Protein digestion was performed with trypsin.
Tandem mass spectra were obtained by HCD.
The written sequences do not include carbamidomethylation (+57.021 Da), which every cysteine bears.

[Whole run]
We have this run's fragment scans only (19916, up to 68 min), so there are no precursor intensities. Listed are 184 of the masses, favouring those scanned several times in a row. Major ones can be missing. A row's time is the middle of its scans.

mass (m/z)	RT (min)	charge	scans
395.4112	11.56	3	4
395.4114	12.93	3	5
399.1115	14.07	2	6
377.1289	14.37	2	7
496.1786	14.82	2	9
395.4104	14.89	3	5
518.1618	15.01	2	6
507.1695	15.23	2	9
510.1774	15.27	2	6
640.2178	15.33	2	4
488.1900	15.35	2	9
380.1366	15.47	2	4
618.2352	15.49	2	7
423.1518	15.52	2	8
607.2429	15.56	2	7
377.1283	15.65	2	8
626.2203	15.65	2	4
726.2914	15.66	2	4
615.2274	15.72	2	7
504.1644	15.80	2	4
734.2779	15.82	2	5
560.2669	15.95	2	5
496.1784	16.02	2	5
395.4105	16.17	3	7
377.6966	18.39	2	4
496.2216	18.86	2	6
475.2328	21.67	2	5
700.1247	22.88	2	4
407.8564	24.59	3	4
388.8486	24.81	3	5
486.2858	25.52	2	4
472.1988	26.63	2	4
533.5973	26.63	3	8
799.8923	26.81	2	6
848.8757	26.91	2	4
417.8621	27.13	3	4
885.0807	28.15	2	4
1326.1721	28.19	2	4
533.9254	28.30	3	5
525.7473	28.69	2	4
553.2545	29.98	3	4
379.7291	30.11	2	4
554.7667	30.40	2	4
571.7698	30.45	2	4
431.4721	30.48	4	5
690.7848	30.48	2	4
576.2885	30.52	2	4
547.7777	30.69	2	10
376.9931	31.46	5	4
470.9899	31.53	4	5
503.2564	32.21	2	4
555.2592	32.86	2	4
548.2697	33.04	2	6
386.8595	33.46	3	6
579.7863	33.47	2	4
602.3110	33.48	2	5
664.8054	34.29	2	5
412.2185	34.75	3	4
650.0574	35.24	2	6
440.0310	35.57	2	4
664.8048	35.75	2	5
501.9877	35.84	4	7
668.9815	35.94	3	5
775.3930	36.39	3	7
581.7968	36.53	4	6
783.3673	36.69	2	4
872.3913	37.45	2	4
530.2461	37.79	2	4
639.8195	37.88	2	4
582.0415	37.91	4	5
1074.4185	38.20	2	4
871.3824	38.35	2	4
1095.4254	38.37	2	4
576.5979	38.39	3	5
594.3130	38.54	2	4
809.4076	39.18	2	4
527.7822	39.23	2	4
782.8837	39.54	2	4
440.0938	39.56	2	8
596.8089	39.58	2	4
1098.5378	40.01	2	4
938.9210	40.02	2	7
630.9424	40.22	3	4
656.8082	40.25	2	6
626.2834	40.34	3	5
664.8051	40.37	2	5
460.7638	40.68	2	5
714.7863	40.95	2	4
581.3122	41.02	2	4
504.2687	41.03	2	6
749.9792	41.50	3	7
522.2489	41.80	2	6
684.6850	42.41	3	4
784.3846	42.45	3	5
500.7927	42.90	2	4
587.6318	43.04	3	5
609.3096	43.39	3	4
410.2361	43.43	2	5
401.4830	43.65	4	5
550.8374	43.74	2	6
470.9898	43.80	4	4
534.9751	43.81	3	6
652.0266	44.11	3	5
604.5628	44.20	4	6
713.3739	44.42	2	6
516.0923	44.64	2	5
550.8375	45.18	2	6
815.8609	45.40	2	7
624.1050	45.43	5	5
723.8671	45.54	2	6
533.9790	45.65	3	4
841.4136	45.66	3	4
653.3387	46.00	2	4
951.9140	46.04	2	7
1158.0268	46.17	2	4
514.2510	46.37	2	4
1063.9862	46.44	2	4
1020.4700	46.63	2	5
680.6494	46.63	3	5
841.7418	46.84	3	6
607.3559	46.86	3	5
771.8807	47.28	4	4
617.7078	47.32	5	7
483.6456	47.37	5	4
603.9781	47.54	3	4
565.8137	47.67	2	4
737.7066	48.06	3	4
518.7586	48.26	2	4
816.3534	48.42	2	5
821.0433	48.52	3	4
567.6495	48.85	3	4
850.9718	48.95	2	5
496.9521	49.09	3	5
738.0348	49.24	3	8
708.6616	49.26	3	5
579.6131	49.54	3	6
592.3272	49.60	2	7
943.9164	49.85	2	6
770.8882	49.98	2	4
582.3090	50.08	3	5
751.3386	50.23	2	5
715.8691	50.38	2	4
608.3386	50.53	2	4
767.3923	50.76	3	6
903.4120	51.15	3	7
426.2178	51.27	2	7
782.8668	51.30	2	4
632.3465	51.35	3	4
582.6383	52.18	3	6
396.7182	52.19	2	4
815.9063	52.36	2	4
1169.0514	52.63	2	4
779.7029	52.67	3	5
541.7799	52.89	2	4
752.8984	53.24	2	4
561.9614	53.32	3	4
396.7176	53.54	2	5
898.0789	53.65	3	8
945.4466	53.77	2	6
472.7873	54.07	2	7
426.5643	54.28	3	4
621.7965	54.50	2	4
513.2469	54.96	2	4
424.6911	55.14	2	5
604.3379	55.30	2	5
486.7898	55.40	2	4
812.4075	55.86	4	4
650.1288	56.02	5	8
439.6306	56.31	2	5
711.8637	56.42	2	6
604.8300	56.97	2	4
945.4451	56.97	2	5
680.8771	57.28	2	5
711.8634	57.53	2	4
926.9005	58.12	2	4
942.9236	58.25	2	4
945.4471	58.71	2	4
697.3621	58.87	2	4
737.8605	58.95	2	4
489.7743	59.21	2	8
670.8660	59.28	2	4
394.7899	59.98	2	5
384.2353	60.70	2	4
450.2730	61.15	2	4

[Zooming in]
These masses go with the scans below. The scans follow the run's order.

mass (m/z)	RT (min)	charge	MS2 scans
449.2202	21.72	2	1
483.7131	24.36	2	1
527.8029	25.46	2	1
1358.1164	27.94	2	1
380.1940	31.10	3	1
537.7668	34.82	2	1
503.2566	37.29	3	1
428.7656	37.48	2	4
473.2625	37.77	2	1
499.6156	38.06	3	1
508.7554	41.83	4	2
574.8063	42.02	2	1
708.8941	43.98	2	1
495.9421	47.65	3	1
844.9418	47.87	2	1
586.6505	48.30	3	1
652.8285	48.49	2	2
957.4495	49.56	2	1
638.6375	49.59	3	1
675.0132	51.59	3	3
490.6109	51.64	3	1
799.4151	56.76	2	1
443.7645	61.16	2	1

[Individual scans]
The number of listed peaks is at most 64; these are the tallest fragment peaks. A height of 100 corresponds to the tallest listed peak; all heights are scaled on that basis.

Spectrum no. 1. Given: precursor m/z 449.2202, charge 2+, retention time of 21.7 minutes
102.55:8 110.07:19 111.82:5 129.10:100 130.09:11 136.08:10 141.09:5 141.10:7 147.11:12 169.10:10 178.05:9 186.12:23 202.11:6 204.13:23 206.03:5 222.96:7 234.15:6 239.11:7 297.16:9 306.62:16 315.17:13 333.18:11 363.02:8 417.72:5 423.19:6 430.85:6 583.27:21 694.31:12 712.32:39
Matched peaks: {"y1 +K": 147.11, "y2 +G": 204.13, "y3 +E": 333.18, "y5 +SY": 583.27, "y6 +E": 712.32, "b2 +GK": 186.12, "b3 +E": 315.17, "b6 +SYE": 694.31, "y1-H2O": 129.10, "y1-NH3": 130.09, "b2-NH3": 169.10, "b3-H2O": 297.16, "imm(Y)": 136.08}
Best candidate: GKESYEGK
Match confidence: 99%

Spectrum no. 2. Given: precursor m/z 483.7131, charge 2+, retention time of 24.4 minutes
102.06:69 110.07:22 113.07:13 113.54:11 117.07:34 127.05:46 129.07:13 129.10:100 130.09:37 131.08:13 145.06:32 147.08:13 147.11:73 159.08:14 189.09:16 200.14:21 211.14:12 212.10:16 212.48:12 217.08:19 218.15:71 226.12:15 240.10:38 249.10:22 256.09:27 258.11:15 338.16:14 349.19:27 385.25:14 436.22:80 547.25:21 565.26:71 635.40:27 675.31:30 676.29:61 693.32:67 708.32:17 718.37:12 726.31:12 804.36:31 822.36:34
Matched peaks: {"y1 +K": 147.11, "y2 +A": 218.15, "y3 +M": 349.19, "y4 +S": 436.22, "y5 +E": 565.26, "y6 +Q": 693.32, "y7 +E": 822.36, "b2 +GS": 145.06, "y1-H2O": 129.10, "y1-NH3": 130.09, "y2-H2O": 200.14, "y5-H2O": 547.25, "y6-H2O": 675.31, "y6-NH3": 676.29, "y6-H2O 2+": 338.16, "y7-H2O": 804.36, "b2-H2O": 127.05, "b3-H2O": 256.09, "a2": 117.07, "int SE-CO": 189.09, "int SE": 217.08, "int EQ-H2O": 240.10, "int EQ": 258.11, "imm(E)": 102.06}
Best candidate: GSEQESMAK
Match confidence: 99%

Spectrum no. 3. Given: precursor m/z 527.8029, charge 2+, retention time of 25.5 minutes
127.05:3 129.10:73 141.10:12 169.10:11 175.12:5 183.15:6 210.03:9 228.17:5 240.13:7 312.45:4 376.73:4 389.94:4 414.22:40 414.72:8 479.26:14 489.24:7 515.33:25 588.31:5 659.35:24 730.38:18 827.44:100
Matched peaks: {"y1 +R": 175.12, "y4 +QGE": 489.24, "y5 +V": 588.31, "y6 +A": 659.35, "y7 +A": 730.38, "y8 +P": 827.44, "y8 2+": 414.22, "b2 +KV": 228.17, "int PA-CO": 141.10, "int PA": 169.10, "int PAA": 240.13}
Best candidate: KVPAAVQGER
Match confidence: 99%

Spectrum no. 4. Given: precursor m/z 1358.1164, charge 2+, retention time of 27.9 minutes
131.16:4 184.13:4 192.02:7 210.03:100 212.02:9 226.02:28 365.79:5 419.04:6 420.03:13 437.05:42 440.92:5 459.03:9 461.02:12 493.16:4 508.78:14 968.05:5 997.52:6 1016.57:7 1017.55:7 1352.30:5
Matched peaks: no assignments
Best candidate: unknown

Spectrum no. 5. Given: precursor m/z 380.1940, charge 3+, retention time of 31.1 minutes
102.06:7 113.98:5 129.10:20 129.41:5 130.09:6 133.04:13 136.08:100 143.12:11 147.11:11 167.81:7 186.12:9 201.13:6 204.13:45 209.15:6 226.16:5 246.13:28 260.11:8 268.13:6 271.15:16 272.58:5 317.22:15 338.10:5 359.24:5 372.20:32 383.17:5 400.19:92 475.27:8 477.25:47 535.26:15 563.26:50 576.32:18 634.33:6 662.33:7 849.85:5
Matched peaks: {"y1 +K": 147.11, "y2 +G": 204.13, "y3 +L": 317.22, "y4 +C": 477.25, "y5 +V": 576.32, "b2 +RN": 271.15, "b3 +E": 400.19, "b4 +Y": 563.26, "b5 +V": 662.33, "y1-H2O": 129.10, "y1-NH3": 130.09, "y2-H2O": 186.12, "a3": 372.20, "a4": 535.26, "a5": 634.33, "int VC": 260.11, "imm(E)": 102.06, "imm(C(cam))": 133.04, "imm(Y)": 136.08}
Best candidate: RNEYVCLGK
Match confidence: 99%

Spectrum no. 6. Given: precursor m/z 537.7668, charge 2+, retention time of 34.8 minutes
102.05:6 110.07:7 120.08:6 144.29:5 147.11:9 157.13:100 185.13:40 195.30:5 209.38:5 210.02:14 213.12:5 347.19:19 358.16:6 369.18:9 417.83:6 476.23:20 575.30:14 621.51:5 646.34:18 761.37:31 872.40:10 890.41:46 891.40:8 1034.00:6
Matched peaks: {"y1 +K": 147.11, "y3 +AE": 347.19, "y4 +E": 476.23, "y5 +V": 575.30, "y6 +A": 646.34, "y7 +D": 761.37, "y8 +E": 890.41, "b2 +AL": 185.13, "y8-H2O": 872.40, "a2": 157.13, "imm(E)": 102.05}
Best candidate: ALEDAVEAEK
Match confidence: 99%

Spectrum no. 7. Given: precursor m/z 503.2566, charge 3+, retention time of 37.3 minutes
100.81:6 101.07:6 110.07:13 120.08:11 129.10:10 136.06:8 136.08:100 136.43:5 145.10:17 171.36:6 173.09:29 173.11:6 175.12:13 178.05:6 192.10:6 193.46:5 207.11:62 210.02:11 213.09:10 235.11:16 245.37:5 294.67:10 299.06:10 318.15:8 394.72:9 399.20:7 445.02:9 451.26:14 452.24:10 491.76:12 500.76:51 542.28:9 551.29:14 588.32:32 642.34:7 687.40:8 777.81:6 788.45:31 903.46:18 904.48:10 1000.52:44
Matched peaks: {"y1 +R": 175.12, "y3 +YL": 451.26, "y4 +H": 588.32, "y4 2+": 294.67, "y5 +V": 687.40, "y6 +T": 788.45, "y6 2+": 394.72, "y7 +D": 903.46, "y7 2+": 452.24, "y8 +P": 1000.52, "y8 2+": 500.76, "y9 2+ +T": 551.29, "b2 +AY": 235.11, "y8-H2O 2+": 491.76, "y9-H2O 2+": 542.28, "b3-H2O": 318.15, "a2": 207.11, "int TA-CO": 145.10, "int TA": 173.09, "int PD": 213.09, "imm(H)": 110.07, "imm(Y)": 136.08}
Best candidate: AYTATPDTVHYLR
Match confidence: 99%

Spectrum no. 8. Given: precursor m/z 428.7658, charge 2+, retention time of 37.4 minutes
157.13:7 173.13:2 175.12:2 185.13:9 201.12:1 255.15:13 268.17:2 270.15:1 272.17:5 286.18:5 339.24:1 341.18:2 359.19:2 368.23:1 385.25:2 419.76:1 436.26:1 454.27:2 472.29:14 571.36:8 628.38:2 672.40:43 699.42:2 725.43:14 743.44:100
Matched peaks: {"y1 +R": 175.12, "y2 +P": 272.17, "y3 +L": 385.25, "y4 +S": 472.29, "b2 +VT": 201.12, "y2-NH3": 255.15, "y3-NH3": 368.23, "b5-H2O": 454.27, "a2": 173.13, "p-H2O 2+": 419.76}
Best candidate: VTIASLPR
Match confidence: 85%
Close rivals: something unlisted (15%)

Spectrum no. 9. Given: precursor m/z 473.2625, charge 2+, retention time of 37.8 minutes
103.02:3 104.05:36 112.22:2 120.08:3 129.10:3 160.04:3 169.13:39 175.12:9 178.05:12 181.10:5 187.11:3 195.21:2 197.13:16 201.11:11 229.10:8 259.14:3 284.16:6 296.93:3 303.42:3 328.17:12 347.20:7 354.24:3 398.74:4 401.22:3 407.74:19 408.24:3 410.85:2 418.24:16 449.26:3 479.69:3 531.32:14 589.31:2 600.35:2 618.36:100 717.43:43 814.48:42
Matched peaks: {"y1 +R": 175.12, "y3 +AT": 347.20, "y4 +A": 418.24, "y5 +L": 531.32, "y6 +S": 618.36, "y7 +V": 717.43, "y8 +P": 814.48, "y8 2+": 407.74, "b2 +MP": 229.10, "b3 +V": 328.17, "y2-NH3": 259.14, "y4-NH3": 401.22, "y6-H2O": 600.35, "y8-H2O 2+": 398.74, "a2": 201.11, "int PV-CO": 169.13, "int VS": 187.11, "int PV": 197.13, "int PVS": 284.16, "imm(M)": 104.05}
Best candidate: MPVSLAATR
Match confidence: 99%

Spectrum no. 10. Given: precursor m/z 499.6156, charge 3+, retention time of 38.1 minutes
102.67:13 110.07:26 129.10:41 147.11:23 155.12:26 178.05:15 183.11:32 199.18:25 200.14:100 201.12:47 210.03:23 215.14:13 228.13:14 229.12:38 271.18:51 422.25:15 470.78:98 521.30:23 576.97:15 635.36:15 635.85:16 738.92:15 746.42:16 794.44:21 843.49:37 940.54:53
Matched peaks: {"y1 +K": 147.11, "y7": 843.49, "y7 2+": 422.25, "y8 +P": 940.54, "y8 2+": 470.78, "y9 2+ +T": 521.30, "y11 2+ +DI": 635.36, "b2 +NL": 228.13, "y1-H2O": 129.10, "a2": 200.14, "int LD-CO": 201.12, "int IT": 215.14, "int LD": 229.12}
Best candidate: NLDITPPKETLQK
Match confidence: 90%

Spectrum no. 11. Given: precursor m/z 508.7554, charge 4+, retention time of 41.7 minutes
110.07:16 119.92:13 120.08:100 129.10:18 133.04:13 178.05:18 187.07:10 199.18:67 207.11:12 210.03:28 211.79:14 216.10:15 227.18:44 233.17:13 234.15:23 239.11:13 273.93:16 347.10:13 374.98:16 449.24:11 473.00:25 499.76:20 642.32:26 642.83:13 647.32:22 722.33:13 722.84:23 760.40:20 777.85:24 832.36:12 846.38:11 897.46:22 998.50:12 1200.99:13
Matched peaks: {"y2 +SK": 234.15, "y5 +HEF": 647.32, "y6 +I": 760.40, "y7 +H": 897.46, "y7 2+": 449.24, "y8 +T": 998.50, "y8 2+": 499.76, "y11 2+ +GEV": 642.32, "y12 2+ +C": 722.33, "b2 +LL": 227.18, "y1-H2O": 129.10, "y13-NH3 2+": 777.85, "a2": 199.18, "int GE": 187.07, "int SQ": 216.10, "int CGE": 347.10, "imm(H)": 110.07, "imm(F)": 120.08, "imm(C(cam))": 133.04}
Best candidate: LLFSQCGEVTHIHEFSK
Match confidence: 99%

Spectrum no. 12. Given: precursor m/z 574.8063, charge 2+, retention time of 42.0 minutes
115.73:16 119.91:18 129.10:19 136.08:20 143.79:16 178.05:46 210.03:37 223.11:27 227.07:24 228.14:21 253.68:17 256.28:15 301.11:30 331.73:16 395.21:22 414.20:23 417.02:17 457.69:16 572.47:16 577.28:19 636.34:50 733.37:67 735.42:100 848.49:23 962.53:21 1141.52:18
Matched peaks: {"y3 +GYR": 395.21, "y5 +QL": 636.34, "y6 +V": 735.42, "y7 +I": 848.49, "y8 +N": 962.53, "b3 +GEN": 301.11, "b4 +I": 414.20, "imm(Y)": 136.08}
Best candidate: GENIVQLGYR
Match confidence: 99%

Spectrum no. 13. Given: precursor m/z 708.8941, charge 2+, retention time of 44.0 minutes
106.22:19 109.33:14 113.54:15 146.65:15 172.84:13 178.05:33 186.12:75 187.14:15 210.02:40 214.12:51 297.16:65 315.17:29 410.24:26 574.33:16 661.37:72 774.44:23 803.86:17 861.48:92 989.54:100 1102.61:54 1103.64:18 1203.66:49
Matched peaks: {"y6": 574.33, "y7 +S": 661.37, "y8 +I": 774.44, "y9 +S": 861.48, "y10 +Q": 989.54, "y11 +I": 1102.61, "y12 +T": 1203.66, "b2 +NV": 214.12, "b3 +T": 315.17, "b3-H2O": 297.16, "b4-H2O": 410.24, "a2": 186.12}
Best candidate: NVTIQSISGTGALR
Match confidence: 99%

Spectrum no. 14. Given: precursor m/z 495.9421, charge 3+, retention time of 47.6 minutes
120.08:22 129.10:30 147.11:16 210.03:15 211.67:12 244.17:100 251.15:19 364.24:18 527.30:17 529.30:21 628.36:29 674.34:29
Matched peaks: {"y1 +K": 147.11, "y2 +P": 244.17, "y5 +GID": 529.30, "y6 +V": 628.36, "b2 +IH": 251.15, "b3 +L": 364.24, "b4 +Y": 527.30, "b5 +M[+15.9949]": 674.34, "y1-H2O": 129.10}
Best candidate: IHLYM[+15.9949]LAVGIDPK
Match confidence: 99%

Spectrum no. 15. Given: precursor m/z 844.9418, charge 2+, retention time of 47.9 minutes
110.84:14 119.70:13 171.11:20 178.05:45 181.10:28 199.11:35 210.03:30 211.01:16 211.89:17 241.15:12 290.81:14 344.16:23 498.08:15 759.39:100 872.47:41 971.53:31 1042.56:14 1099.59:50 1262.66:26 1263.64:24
Matched peaks: {"y7": 759.39, "y8 +L": 872.47, "y9 +V": 971.53, "y10 +A": 1042.56, "y11 +G": 1099.59, "y12 +Y": 1262.66, "int AV": 171.11, "int PT-H2O": 181.10, "int PT": 199.11}
Best candidate: IDPTYGAVLPEESVAK
Match confidence: 90%

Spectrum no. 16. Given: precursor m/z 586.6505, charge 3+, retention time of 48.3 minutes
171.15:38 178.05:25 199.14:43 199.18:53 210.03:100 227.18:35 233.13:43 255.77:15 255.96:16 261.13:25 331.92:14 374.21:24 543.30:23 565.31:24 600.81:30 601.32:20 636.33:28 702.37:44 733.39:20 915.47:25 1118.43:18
Matched peaks: {"y4": 565.31, "y5 +H": 702.37, "y7 +NV": 915.47, "y9 2+ +GL": 543.30, "y10 2+ +N[+0.9840]": 600.81, "y11 2+ +A": 636.33, "b2 +LI": 227.18, "b3 +M[+15.9949]": 374.21, "a2": 199.18, "int IM[+15.9949]-CO": 233.13, "int IM[+15.9949]": 261.13}
Best candidate: LIM[+15.9949]LAN[+0.9840]GLNVHYINR
Match confidence: 90%

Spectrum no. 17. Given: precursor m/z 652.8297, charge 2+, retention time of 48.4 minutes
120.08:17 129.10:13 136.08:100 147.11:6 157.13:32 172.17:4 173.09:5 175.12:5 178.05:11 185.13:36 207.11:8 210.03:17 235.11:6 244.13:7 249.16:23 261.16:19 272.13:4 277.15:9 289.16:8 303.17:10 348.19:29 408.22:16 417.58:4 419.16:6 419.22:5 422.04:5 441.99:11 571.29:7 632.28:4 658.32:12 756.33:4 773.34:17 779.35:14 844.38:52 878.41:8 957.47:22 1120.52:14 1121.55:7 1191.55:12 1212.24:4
Matched peaks: {"y1 +K": 147.11, "y2 +N": 261.16, "y3 +F": 408.22, "y4 +Y": 571.29, "y5 +S": 658.32, "y6 +D": 773.34, "y7 +A": 844.38, "y8 +L": 957.47, "y9 +Y": 1120.52, "y10 +A": 1191.55, "b2 +IA": 185.13, "b3 +Y": 348.19, "y1-H2O": 129.10, "y2-NH3": 244.13, "y6-NH3": 756.33, "a2": 157.13, "int AY-CO": 207.11, "int AY": 235.11, "int YL-CO": 249.16, "int YL": 277.15, "imm(F)": 120.08, "imm(Y)": 136.08}
Best candidate: IAYLADSYFNK
Match confidence: 99%

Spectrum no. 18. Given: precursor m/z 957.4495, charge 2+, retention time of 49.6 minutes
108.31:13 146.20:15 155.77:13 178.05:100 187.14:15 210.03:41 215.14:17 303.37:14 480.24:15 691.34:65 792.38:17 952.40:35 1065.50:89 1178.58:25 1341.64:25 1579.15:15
Matched peaks: {"y4": 480.24, "y6 +PN": 691.34, "y7 +T": 792.38, "y8 +C": 952.40, "y9 +L": 1065.50, "y10 +I": 1178.58, "y11 +Y": 1341.64, "b2 +LT": 215.14, "a2": 187.14}
Best candidate: LTGDGEYILCTPNGEFK
Match confidence: 99%

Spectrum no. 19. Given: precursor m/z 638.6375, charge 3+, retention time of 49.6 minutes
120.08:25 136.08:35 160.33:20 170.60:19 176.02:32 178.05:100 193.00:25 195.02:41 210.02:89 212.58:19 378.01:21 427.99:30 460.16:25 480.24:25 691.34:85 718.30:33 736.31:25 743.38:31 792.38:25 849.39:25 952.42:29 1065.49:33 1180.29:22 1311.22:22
Same neutral mass as scan 18, in a different charge state and at about the same time. Recurring here: scan 18's y4, y6, y7, y8 and y9.
Matched peaks: {"y4": 480.24, "y6 +PN": 691.34, "y7 +T": 792.38, "y8 +C": 952.42, "y9 +L": 1065.49, "b7": 736.31, "b8 +I": 849.39, "b7-H2O": 718.30, "imm(F)": 120.08, "imm(Y)": 136.08}
Best candidate: LTGDGEYILCTPNGEFK
Match confidence: 90%

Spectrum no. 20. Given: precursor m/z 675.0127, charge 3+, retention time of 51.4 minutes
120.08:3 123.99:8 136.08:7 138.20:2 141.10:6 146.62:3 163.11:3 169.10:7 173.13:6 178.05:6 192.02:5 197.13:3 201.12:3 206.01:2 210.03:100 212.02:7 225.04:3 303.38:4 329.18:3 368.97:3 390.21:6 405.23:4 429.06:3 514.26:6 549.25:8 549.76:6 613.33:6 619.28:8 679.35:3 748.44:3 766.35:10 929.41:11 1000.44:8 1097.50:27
Matched peaks: {"y3 +SQR": 390.21, "y5 +ND": 619.28, "y6 +F": 766.35, "y7 +Y": 929.41, "y8 +A": 1000.44, "y9 +P": 1097.50, "y9 2+": 549.25, "b2 +TV": 201.12, "b3 +Q": 329.18, "b5 +NA": 514.26, "b6 +V": 613.33, "a2": 173.13, "imm(F)": 120.08, "imm(Y)": 136.08}
Best candidate: TVQNAVITVPAYFNDSQR
Match confidence: 99%

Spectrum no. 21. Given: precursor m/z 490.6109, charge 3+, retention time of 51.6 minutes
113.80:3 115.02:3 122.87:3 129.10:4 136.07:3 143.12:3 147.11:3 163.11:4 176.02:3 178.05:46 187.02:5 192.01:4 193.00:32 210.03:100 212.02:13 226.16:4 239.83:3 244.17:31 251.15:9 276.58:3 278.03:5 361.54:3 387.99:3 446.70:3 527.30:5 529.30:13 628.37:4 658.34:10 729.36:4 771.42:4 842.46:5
Relative to scan 14, this peptide measures about 15.99 Da lighter. Shared peaks include that scan's b2, b4, y1, y2, y5 and y6. Moved by the same mass: that scan's b5 to 658.34.
Matched peaks: {"y1 +K": 147.11, "y2 +P": 244.17, "y5 +GID": 529.30, "y6 +V": 628.37, "b2 +IH": 251.15, "b4 +LY": 527.30, "b5 +M": 658.34, "b6 +L": 771.42, "b7 +A": 842.46, "y1-H2O": 129.10, "y2-H2O": 226.16, "imm(Y)": 136.07}
Best candidate: IHLYMLAVGIDPK
Match confidence: 99%

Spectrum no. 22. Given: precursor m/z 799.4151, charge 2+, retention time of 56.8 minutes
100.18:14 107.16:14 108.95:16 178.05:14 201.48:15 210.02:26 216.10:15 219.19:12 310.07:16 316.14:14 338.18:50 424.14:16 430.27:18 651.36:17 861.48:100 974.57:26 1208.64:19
Matched peaks: {"y2 +YR": 338.18, "y7": 861.48, "y8 +L": 974.57, "b2 +QS": 216.10}
Best candidate: QSSSSFLPLVVDYR
Match confidence: 90%

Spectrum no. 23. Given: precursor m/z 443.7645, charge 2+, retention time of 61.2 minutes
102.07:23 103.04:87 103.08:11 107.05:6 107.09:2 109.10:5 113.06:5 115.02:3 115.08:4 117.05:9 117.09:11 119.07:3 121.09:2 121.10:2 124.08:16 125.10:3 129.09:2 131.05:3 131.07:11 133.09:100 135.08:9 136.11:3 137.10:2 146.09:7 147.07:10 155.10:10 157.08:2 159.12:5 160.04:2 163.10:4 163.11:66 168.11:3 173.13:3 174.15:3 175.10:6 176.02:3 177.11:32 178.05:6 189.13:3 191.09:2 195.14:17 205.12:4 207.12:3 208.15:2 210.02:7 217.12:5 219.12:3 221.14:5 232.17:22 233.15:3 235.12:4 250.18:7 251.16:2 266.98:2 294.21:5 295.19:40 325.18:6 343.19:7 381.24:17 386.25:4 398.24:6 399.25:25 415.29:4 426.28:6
Matched peaks: no assignments
Best candidate: no confident match

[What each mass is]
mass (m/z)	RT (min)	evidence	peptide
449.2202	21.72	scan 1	GKESYEGK
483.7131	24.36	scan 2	GSEQESMAK
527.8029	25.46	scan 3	KVPAAVQGER
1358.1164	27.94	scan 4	unassigned
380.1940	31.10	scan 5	RNEYVCLGK
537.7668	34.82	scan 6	ALEDAVEAEK
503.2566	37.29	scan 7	AYTATPDTVHYLR
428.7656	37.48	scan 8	VTIASLPR
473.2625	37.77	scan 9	MPVSLAATR
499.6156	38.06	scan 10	NLDITPPKETLQK
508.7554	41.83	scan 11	LLFSQCGEVTHIHEFSK
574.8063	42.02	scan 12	GENIVQLGYR
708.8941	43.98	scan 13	NVTIQSISGTGALR
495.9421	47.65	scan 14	IHLYM[+15.9949]LAVGIDPK
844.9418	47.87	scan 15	IDPTYGAVLPEESVAK
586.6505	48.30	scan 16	LIM[+15.9949]LAN[+0.9840]GLNVHYINR
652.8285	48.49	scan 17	IAYLADSYFNK
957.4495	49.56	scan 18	LTGDGEYILCTPNGEFK
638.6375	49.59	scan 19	LTGDGEYILCTPNGEFK
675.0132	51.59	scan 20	TVQNAVITVPAYFNDSQR
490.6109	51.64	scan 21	IHLYMLAVGIDPK
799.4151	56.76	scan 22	QSSSSFLPLVVDYR
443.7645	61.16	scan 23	unassigned